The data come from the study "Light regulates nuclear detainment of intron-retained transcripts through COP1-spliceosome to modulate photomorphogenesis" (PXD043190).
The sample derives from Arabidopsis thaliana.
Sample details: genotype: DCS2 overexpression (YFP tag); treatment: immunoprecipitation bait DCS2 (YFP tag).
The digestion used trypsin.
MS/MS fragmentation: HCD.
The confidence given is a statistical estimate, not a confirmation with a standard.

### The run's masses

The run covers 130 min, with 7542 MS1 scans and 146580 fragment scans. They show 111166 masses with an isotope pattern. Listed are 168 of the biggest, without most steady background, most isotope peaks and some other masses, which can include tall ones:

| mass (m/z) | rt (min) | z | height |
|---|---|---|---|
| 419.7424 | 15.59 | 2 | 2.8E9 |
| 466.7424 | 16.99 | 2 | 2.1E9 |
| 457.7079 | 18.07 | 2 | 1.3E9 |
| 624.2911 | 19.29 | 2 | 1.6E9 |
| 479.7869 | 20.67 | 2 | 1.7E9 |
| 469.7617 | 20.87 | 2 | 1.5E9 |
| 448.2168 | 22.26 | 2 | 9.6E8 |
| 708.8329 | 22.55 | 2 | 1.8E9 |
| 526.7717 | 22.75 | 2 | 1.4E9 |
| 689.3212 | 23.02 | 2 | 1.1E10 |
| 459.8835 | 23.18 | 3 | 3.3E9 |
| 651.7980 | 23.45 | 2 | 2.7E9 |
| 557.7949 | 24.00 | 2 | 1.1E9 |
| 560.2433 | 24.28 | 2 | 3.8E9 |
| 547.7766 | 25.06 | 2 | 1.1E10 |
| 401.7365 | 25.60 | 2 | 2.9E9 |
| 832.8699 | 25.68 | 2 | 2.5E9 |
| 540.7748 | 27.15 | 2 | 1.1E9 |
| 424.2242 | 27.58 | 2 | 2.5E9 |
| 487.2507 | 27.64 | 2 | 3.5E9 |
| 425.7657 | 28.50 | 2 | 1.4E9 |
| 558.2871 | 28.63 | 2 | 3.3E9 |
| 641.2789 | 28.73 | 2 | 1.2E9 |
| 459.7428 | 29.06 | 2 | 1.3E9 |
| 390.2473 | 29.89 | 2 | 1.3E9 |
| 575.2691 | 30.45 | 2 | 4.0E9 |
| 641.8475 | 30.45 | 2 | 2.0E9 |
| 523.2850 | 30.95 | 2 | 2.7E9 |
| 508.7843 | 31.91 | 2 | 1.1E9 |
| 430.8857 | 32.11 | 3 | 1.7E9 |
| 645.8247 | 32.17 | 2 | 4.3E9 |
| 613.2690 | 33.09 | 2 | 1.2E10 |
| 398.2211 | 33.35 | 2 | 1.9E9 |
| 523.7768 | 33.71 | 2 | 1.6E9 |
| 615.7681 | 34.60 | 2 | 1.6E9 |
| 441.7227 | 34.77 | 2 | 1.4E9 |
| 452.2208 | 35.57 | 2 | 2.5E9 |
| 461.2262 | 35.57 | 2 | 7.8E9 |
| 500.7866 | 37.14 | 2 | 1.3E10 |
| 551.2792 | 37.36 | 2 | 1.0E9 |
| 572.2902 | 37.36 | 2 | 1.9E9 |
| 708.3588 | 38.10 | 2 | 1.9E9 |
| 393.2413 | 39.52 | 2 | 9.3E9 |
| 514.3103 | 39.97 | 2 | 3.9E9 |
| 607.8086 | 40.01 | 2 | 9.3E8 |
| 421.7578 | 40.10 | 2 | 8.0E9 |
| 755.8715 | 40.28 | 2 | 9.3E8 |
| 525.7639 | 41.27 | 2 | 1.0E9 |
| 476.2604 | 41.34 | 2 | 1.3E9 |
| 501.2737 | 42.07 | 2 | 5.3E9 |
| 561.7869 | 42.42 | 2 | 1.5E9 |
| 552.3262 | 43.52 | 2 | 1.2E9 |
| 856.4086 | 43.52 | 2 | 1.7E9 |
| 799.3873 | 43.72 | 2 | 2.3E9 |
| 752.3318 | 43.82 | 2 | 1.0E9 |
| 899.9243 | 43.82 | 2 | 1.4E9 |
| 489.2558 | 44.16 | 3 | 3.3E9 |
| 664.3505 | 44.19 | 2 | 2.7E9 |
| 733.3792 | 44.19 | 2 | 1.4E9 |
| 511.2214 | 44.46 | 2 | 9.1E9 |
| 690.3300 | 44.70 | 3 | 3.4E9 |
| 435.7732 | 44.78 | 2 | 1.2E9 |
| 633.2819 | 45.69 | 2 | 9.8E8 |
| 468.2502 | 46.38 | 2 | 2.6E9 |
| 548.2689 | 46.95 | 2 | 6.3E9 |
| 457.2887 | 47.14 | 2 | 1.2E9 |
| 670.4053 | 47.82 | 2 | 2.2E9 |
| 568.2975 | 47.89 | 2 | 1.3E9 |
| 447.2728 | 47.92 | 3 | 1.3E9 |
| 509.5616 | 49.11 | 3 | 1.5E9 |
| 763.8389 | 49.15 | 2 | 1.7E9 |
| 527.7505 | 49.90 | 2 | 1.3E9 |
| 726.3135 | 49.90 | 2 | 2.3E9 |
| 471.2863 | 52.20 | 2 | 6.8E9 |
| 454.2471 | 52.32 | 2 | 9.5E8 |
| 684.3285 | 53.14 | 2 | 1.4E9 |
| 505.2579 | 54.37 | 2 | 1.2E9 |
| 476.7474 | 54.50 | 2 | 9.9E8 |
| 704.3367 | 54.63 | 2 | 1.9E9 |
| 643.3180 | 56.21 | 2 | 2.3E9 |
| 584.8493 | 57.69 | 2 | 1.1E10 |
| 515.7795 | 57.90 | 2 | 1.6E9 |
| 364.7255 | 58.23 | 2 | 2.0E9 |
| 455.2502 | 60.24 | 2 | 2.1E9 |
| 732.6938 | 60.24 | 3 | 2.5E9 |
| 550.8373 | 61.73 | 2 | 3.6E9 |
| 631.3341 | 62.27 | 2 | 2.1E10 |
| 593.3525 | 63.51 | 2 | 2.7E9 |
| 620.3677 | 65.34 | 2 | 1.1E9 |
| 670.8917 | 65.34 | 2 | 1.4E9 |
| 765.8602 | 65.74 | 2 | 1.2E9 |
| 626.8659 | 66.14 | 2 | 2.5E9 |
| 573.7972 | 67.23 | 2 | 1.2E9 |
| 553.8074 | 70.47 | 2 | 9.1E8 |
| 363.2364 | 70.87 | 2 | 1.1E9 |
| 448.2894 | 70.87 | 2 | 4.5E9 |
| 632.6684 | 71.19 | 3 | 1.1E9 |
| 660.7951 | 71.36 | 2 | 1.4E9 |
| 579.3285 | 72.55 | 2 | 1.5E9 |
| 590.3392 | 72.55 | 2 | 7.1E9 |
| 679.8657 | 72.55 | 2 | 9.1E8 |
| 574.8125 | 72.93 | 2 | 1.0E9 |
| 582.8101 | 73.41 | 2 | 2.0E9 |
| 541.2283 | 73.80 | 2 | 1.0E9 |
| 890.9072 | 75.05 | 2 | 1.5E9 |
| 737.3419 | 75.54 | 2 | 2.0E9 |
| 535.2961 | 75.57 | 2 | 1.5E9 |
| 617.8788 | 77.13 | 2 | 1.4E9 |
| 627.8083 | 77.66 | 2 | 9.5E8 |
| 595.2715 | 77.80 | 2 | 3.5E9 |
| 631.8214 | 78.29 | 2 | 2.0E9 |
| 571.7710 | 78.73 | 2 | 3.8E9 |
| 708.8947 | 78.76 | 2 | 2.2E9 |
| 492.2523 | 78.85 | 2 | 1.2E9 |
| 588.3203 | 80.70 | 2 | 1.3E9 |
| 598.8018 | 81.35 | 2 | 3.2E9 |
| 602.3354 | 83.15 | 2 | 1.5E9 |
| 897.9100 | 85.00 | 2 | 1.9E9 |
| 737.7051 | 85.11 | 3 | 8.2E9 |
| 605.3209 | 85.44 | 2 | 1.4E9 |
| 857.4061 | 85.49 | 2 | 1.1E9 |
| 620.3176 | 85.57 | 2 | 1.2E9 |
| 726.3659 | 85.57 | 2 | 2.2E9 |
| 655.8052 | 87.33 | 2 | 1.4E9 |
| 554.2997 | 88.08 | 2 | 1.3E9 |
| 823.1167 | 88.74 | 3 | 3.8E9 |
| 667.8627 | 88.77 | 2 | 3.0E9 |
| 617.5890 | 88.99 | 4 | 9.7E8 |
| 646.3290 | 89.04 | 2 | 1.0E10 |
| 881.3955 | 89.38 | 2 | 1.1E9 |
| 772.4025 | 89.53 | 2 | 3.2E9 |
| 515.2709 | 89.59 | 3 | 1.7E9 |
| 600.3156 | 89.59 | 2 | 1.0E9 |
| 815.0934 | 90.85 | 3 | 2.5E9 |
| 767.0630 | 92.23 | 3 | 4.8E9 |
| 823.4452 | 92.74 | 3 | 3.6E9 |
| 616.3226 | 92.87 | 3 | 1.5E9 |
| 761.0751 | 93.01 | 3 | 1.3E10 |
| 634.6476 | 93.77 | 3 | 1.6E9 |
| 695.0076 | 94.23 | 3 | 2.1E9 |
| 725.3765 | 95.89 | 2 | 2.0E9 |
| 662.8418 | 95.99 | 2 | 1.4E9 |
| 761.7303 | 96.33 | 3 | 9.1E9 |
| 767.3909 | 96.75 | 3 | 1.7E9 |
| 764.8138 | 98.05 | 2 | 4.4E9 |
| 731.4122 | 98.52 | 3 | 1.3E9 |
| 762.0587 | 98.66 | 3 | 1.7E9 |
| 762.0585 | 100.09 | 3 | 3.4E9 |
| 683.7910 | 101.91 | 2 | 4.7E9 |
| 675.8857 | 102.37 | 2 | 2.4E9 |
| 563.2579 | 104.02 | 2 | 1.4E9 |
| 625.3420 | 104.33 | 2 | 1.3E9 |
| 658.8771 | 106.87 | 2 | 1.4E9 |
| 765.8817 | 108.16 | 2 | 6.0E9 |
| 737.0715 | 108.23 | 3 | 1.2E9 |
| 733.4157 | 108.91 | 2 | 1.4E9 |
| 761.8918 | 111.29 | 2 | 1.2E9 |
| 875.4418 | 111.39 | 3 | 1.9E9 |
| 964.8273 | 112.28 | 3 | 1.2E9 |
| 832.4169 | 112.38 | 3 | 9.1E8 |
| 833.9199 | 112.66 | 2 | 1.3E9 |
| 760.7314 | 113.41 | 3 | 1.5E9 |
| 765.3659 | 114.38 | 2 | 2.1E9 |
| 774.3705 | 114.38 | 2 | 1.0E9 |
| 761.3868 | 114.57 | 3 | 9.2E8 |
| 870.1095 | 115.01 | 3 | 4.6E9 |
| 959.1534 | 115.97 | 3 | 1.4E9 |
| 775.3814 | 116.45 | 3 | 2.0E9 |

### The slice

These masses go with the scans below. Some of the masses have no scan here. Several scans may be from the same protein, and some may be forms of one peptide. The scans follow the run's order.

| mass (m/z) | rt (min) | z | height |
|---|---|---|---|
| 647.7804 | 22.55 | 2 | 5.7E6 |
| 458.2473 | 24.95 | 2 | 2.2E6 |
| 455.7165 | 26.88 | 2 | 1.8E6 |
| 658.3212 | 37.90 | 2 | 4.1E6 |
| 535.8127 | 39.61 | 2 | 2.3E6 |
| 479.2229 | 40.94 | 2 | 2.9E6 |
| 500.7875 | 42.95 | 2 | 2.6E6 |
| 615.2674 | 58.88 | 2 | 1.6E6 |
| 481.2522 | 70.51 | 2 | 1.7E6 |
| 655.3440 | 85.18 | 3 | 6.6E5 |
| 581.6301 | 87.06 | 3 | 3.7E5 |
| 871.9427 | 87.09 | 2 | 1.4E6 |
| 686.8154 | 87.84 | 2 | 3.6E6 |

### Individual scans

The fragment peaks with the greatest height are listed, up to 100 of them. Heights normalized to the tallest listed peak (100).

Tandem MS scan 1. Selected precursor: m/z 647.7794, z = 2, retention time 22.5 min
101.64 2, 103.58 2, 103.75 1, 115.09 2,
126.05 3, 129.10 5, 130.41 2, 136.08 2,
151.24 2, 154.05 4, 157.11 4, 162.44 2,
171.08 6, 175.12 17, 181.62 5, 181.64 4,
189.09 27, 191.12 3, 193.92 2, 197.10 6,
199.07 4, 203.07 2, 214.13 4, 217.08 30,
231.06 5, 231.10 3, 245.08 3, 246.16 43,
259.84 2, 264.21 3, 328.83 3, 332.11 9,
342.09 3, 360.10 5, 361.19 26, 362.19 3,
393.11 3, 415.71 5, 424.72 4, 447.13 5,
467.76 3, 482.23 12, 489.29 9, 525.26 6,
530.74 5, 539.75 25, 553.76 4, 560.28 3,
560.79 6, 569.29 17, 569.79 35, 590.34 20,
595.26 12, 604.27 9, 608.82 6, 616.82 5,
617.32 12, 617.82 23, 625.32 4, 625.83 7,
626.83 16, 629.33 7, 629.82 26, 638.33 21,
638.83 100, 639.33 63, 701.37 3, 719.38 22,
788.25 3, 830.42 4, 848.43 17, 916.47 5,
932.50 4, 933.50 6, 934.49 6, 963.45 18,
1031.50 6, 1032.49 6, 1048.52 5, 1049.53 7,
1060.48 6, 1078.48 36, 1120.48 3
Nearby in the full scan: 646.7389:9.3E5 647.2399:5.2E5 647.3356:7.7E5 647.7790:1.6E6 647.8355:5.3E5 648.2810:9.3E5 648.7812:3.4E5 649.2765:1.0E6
Likeliest peptide: SEDDEETKWR
Conf.: firm, 99%
Other candidates: -
From: Prostaglandin E synthase 2 (MJC20.26, Q9FHX0)
Peak identities:
y1-H2O 157.11
y1 175.12
a2 189.09
b2-H2O 199.07
b2 217.08
b3 332.11
int(EDD-H2O) 342.09
int(EDD) 360.10
y6-H2O++ 415.71
y6++ 424.72
b4 447.13
y7++ 482.23
y3 489.29
y8-H2O++ 530.74
y8++ 539.75
y4 590.34
y9-H2O++ 595.26
y9++ 604.27
y5-H2O 701.37
y5 719.38
y6-H2O 830.42
y6 848.43
y7 963.45
y8-H2O 1060.48
y8 1078.48

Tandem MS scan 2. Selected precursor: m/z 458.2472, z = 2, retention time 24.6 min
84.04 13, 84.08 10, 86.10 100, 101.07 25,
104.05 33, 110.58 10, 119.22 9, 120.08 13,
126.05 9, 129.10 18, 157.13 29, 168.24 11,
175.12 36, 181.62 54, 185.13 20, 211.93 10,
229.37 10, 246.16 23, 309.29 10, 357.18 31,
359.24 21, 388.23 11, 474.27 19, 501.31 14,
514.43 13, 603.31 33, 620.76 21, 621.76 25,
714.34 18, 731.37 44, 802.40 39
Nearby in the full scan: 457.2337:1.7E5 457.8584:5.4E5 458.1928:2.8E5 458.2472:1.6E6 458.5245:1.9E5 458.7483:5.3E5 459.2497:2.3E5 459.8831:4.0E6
Likeliest peptide: LAQEDIAR
Conf.: firm, 99%
Other candidates: -
From: Uncharacterized protein T21H19_130 (T21H19_130, Q9LF07)
Peak identities:
Imm-E-H2O 84.04
Imm-L/I 86.10
Imm-Q 101.07
a2 157.13
y1 175.12
b2 185.13
y2 246.16
y6-H2O++ 357.18
y3 359.24
y4 474.27
y5 603.31
y6-NH3 714.34
y6 731.37
y7 802.40

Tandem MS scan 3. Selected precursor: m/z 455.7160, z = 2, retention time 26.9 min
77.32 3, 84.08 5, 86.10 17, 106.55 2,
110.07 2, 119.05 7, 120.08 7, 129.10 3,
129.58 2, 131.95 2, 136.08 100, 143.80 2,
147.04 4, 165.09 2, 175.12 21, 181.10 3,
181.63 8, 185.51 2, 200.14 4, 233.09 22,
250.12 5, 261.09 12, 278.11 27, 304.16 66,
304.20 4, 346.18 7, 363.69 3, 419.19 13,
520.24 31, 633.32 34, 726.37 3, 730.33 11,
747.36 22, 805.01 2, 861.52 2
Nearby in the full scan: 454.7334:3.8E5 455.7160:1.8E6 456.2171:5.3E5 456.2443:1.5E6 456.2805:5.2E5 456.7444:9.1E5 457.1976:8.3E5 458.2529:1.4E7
Likeliest peptide: YNITDER
Conf.: firm, 99%
Other candidates: -
From: Prostaglandin E synthase 2 (MJC20.26, Q9FHX0)
Peak identities:
Imm-L/I 86.10
Imm-Y 136.08
y1 175.12
a2 250.12
b2-NH3 261.09
b2 278.11
y2 304.16
y3 419.19
y4 520.24
y5 633.32
y6-NH3 730.33
y6 747.36

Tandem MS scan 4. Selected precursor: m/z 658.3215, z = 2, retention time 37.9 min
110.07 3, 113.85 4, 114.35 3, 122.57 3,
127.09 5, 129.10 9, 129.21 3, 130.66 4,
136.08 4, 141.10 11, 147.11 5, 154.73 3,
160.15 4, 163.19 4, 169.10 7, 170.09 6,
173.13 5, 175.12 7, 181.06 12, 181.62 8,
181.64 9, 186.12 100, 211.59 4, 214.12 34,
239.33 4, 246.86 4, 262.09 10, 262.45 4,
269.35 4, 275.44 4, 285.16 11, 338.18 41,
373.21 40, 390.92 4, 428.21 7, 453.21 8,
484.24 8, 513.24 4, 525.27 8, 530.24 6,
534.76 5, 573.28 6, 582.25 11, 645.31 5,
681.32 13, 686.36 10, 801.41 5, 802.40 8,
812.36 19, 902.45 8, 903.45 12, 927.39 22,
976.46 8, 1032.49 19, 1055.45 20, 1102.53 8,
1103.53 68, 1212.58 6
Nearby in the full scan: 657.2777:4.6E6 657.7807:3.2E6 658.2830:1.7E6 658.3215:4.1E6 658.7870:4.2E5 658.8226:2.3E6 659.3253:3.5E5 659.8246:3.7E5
Likeliest peptide: NVAETDLAEPEK
Conf.: firm, 99%
Other candidates: -
From: Obg-like ATPase 1 (ENGD-2, F4I3J0)
Peak identities:
y1-H2O 129.10
y1 147.11
a2 186.12
b2 214.12
b3 285.16
y3 373.21
y4-H2O 484.24
y8 902.45
y10 1102.53

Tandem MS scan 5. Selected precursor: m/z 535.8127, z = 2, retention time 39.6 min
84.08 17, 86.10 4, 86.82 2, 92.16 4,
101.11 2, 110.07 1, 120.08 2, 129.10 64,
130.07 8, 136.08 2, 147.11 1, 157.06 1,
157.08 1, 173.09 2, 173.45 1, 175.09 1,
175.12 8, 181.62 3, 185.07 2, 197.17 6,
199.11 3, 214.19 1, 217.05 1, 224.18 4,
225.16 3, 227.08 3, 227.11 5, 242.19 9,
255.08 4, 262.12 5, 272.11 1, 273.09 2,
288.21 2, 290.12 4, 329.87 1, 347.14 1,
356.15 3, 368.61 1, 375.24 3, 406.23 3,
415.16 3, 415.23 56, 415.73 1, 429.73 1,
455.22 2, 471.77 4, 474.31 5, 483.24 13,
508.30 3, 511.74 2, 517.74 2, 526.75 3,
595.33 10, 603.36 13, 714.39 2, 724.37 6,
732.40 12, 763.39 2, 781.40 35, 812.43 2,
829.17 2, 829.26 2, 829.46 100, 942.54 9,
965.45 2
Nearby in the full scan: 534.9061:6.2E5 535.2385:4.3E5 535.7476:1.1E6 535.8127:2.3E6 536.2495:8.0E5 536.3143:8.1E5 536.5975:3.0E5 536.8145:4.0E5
Likeliest peptide: KLPEEVSLR
Conf.: firm, 99%
Other candidates: -
From: Protein MANNAN SYNTHESIS-RELATED 1 (MSR1, Q9LU40)
Peak identities:
Imm-K-NH3 84.08
Imm-L/I 86.10
a1 101.11
y1 175.12
int(PE-CO) 199.11
a2 214.19
b2-H2O 224.18
b2-NH3 225.16
int(PE) 227.11
b2 242.19
y2 288.21
int(PEE) 356.15
y3 375.24
y7-H2O++ 406.23
y7++ 415.23
int(PEEV) 455.22
y8++ 471.77
y4 474.31
y5 603.36
y6-H2O 714.39
y6 732.40
y7-NH3 812.43
y7 829.46
y8 942.54

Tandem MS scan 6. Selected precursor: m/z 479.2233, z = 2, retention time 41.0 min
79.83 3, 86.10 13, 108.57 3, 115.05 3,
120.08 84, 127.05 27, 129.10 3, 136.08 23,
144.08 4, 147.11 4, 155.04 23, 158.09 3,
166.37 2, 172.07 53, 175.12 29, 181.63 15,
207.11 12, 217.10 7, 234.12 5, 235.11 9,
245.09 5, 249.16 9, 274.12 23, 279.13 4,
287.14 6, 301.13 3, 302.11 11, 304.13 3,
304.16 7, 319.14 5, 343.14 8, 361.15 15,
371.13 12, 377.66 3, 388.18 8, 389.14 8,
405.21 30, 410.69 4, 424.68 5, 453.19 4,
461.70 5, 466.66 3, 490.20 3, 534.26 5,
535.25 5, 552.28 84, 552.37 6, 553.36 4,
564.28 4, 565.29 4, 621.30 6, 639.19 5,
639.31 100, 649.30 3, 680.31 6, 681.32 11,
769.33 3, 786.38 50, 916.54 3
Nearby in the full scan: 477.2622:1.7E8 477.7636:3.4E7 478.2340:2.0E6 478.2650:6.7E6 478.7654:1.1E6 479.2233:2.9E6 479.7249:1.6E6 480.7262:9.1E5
Likeliest peptide: GNFSFTER
Conf.: firm, 99%
Other candidates: -
From: Prostaglandin E synthase 2 (MJC20.26, Q9FHX0)
Peak identities:
Imm-F 120.08
a2 144.08
b2-NH3 155.04
y1-NH3 158.09
b2 172.07
y1 175.12
int(FS-CO) 207.11
int(FS-H2O) 217.10
int(FS) 235.11
y2-NH3 287.14
b3-H2O 301.13
b3-NH3 302.11
y2 304.16
b3 319.14
y3-NH3 388.18
b4-NH3 389.14
y3 405.21
y4-H2O 534.26
y4-NH3 535.25
y4 552.28
y5-H2O 621.30
y5 639.31
y6 786.38

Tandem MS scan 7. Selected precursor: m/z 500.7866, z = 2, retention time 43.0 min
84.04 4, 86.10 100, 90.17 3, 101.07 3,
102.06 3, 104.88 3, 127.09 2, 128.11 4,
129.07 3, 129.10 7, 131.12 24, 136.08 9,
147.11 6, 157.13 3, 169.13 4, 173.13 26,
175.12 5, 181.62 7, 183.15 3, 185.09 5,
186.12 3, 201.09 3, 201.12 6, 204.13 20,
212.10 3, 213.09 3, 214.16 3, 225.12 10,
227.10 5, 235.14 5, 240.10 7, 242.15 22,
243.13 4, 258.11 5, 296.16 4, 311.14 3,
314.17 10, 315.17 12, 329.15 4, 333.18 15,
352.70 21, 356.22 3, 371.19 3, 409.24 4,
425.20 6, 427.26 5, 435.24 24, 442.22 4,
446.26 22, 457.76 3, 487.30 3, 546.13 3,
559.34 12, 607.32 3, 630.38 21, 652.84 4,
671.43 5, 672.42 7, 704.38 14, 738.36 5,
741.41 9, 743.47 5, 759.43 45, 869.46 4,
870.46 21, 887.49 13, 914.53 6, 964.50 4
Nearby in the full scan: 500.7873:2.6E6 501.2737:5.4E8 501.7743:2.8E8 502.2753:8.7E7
Likeliest peptide: IQEALLEGK
Conf.: firm, 99%
Other candidates: -
From: Obg-like ATPase 1 (ENGD-2, F4I3J0)
Peak identities:
Imm-E-H2O 84.04
Imm-L/I 86.10
Imm-Q 101.07
Imm-E 102.06
y1-H2O 129.10
y1 147.11
y2-H2O 186.12
int(EA) 201.09
y2 204.13
a2 214.16
b2-NH3 225.12
int(QE-H2O) 240.10
b2 242.15
int(LE) 243.13
int(QE) 258.11
int(EAL-H2O) 296.16
int(QEA-H2O) 311.14
int(EAL) 314.17
y3-H2O 315.17
int(QEA) 329.15
y3 333.18
int(LLE) 356.22
b3 371.19
b4-NH3 425.20
int(EALL) 427.26
y8-H2O++ 435.24
b4 442.22
y4 446.26
y5 559.34
y6 630.38
y7-H2O 741.41
y7 759.43
y8-H2O 869.46
y8-NH3 870.46
y8 887.49

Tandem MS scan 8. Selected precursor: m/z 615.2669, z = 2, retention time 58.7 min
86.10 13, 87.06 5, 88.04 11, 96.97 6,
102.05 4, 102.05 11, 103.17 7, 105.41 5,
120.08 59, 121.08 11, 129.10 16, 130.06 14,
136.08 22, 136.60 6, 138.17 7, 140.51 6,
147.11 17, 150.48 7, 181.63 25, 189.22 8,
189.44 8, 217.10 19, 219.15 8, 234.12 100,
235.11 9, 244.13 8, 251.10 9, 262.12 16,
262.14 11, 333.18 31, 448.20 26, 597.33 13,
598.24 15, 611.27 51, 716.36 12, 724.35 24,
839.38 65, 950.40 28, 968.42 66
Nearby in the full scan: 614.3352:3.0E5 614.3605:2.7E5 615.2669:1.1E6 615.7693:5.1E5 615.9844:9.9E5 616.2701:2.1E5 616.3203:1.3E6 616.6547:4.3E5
Likeliest peptide: NFEDIYDADK
Conf.: firm, 99%
Other candidates: -
From: Protein MANNAN SYNTHESIS-RELATED 1 (MSR1, Q9LU40)
Peak identities:
Imm-L/I 86.10
a1 87.06
Imm-D 88.04
Imm-E 102.05
Imm-F 120.08
y1-H2O 129.10
Imm-Y 136.08
y1 147.11
a2 234.12
y2-H2O 244.13
b2 262.12
y2 262.14
y3 333.18
y4 448.20
y5 611.27
y6 724.35
y7 839.38
b8-H2O 950.40
y8 968.42

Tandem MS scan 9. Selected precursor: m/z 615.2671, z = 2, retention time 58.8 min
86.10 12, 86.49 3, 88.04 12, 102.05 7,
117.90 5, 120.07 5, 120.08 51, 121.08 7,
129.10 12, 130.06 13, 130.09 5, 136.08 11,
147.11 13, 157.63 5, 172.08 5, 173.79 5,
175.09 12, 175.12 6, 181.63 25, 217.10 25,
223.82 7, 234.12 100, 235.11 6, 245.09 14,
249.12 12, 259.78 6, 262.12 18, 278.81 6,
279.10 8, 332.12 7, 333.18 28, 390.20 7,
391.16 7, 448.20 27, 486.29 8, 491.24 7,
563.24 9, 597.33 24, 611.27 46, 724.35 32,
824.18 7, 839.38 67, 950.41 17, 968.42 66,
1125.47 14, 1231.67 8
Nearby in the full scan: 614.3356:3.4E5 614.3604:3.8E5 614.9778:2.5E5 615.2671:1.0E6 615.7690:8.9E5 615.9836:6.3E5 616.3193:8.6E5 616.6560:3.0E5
Same precursor as scan 8 and at about the same time. Recurring here: that scan's b2, y1, y3, y4, y5, y6, y7 and y8.
Likeliest peptide: NFEDIYDADK
Conf.: firm, 99%
Other candidates: -
From: Protein MANNAN SYNTHESIS-RELATED 1 (MSR1, Q9LU40)
Peak identities:
Imm-L/I 86.10
Imm-D 88.04
Imm-E 102.05
Imm-F 120.08
y1-H2O 129.10
y1-NH3 130.09
Imm-Y 136.08
y1 147.11
a2 234.12
b2-NH3 245.09
b2 262.12
int(YD) 279.10
y3 333.18
b3 391.16
y4 448.20
y5 611.27
y6 724.35
y7 839.38
y8-H2O 950.41
y8 968.42

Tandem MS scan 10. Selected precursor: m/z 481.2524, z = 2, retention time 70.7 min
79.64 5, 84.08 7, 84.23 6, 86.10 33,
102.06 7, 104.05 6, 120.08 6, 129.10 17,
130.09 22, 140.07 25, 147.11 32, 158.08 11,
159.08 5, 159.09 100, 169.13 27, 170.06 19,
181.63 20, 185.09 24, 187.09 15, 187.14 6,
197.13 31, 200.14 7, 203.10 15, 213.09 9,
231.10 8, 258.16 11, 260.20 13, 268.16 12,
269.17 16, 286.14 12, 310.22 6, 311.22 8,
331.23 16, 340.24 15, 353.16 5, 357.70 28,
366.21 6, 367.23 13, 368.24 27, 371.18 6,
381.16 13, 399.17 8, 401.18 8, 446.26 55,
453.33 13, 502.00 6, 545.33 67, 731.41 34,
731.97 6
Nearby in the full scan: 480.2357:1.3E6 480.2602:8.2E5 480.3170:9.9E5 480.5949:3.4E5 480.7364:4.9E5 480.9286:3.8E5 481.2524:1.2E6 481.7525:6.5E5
Likeliest peptide: ETWVDALK
Conf.: firm, 99%
Other candidates: -
From: Prostaglandin E synthase 2 (MJC20.26, Q9FHX0)
Peak identities:
Imm-K-NH3 84.08
Imm-L/I 86.10
a1 102.06
y1-H2O 129.10
y1-NH3 130.09
y1 147.11
Imm-W 159.09
a2 203.10
b2-H2O 213.09
b2 231.10
y2 260.20
int(VDA) 286.14
y3 331.23
y6-NH3++ 357.70
y6++ 366.21
b3-H2O 399.17
int(WVD) 401.18
y4 446.26
y5 545.33
y6 731.41

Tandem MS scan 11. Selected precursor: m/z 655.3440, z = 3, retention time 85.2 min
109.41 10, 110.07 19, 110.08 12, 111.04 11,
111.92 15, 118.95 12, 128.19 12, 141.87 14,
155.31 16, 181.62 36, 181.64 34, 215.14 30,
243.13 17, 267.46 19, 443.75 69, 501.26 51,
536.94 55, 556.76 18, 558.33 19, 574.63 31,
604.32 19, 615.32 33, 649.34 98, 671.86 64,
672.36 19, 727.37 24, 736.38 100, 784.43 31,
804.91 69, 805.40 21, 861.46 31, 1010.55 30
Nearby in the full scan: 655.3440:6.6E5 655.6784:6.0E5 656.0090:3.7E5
Likeliest peptide: ELLHELLDDGRDAQAIR
Conf.: firm, 99%
Other candidates: -
From: Uncharacterized protein T21H19_130 (T21H19_130, Q9LF07)
Peak identities:
Imm-H 110.07
a2 215.14
b2 243.13
y8++ 443.75
y9++ 501.26
y14+++ 536.94
y5 558.33
y15+++ 574.63
b5-H2O 604.32
y11++ 615.32
precursor-H2O+++ 649.34
y12++ 671.86
y13-H2O++ 727.37
y13++ 736.38
y14++ 804.91
y15++ 861.46

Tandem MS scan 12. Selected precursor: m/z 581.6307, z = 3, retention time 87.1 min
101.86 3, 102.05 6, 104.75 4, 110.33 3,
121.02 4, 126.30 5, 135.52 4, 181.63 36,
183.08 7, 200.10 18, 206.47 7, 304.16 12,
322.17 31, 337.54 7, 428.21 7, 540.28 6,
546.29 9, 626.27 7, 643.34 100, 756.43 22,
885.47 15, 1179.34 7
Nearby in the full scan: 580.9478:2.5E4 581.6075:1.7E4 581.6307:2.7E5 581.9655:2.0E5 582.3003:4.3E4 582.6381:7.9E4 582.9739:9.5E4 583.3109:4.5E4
Likeliest peptide: AQVESELTELPLEER
Conf.: firm, 99%
Other candidates: -
From: Obg-like ATPase 1 (ENGD-2, F4I3J0)
Peak identities:
Imm-E 102.05
b2-NH3 183.08
b2 200.10
y2 304.16
y5++ 322.17
b4 428.21
y4 546.29
b6-H2O 626.27
y5 643.34
y6 756.43
y7 885.47

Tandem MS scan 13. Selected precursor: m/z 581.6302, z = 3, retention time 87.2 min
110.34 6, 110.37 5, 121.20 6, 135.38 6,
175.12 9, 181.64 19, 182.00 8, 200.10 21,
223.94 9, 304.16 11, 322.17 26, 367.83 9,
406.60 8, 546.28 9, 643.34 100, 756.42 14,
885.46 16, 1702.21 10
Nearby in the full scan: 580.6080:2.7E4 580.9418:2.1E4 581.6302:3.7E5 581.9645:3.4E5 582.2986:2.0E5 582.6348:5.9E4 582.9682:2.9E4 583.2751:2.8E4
Same precursor as scan 12 and at about the same time. The peaks in common include that scan's b2, y2, y4, y5, y5++, y6 and y7.
Likeliest peptide: AQVESELTELPLEER
Conf.: firm, 99%
Other candidates: -
From: Obg-like ATPase 1 (ENGD-2, F4I3J0)
Peak identities:
y1 175.12
b2 200.10
y2 304.16
y5++ 322.17
y4 546.28
y5 643.34
y6 756.42
y7 885.46

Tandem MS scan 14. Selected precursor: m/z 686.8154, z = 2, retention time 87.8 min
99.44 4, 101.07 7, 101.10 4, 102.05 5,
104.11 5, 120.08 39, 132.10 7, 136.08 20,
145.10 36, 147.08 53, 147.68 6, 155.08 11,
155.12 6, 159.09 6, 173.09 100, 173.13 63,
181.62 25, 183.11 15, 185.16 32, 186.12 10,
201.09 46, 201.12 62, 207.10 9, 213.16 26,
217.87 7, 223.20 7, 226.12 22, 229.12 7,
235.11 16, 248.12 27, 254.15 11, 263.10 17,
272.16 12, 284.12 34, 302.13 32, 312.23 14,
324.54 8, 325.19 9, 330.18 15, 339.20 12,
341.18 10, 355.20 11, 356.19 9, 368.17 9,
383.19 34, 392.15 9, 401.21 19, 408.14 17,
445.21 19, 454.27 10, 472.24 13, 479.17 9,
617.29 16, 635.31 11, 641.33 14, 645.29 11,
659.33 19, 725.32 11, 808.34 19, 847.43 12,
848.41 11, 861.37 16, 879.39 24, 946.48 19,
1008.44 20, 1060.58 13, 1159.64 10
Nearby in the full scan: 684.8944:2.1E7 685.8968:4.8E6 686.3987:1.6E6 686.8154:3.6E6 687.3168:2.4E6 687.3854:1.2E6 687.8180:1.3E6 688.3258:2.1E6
Likeliest peptide: AETVAYEDFVTAG
Conf.: firm, 99%
Other candidates: -
From: Obg-like ATPase 1 (ENGD-2, F4I3J0)
Peak identities:
Imm-E 102.05
Imm-F 120.08
Imm-Y 136.08
y2 147.08
a2 173.09
int(TV-CO) 173.13
int(TV-H2O) 183.11
b2 201.09
int(TV) 201.12
int(AY) 235.11
y3 248.12
int(TVA-H2O) 254.15
int(DF) 263.10
int(TVA) 272.16
b3-H2O 284.12
b3 302.13
b4-H2O 383.19
b4 401.21
int(YED) 408.14
b5 472.24
int(AYED) 479.17
b6-H2O 617.29
b6 635.31
b8-H2O 861.37
b8 879.39
b9-H2O 1008.44

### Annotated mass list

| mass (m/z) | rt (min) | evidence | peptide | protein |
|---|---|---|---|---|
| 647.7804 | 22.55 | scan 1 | SEDDEETKWR | MJC20.26 |
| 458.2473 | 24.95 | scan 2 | LAQEDIAR | Uncharacterized protein T21H19_130 (Q9LF07) |
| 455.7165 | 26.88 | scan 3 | YNITDER | MJC20.26 |
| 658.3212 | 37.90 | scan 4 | NVAETDLAEPEK | ENGD-2 |
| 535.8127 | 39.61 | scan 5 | KLPEEVSLR | MSR1 |
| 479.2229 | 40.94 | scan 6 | GNFSFTER | MJC20.26 |
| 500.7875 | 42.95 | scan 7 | IQEALLEGK | ENGD-2 |
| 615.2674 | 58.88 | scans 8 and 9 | NFEDIYDADK | MSR1 |
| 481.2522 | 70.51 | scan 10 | ETWVDALK | MJC20.26 |
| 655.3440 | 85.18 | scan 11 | ELLHELLDDGRDAQAIR | Uncharacterized protein T21H19_130 (Q9LF07) |
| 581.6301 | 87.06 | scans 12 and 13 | AQVESELTELPLEER | ENGD-2 |
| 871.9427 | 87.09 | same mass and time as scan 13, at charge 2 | AQVESELTELPLEER | ENGD-2 |
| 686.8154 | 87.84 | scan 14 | AETVAYEDFVTAG | ENGD-2 |

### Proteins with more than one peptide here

- Scans 1, 3, 6 and 10: 4 peptides of Prostaglandin E synthase 2 (MJC20.26, Q9FHX0). These scans cover residues 165-174, 207-214, 236-242 and 250-257 of its 315 residues.
- Scans 2 and 11: 2 peptides of Uncharacterized protein T21H19_130 (T21H19_130, Q9LF07). These scans cover residues 27-43 and 93-100 of its 1189 residues.
- Scans 4, 7, 12, 13 and 14: 4 peptides of Obg-like ATPase 1 (ENGD-2, F4I3J0). These scans cover residues 223-231, 262-273, 296-310 and 377-389 of its 421 residues.
- Scans 5, 8 and 9: 2 peptides of Protein MANNAN SYNTHESIS-RELATED 1 (MSR1, Q9LU40). These scans cover residues 138-147 and 161-169 of its 422 residues.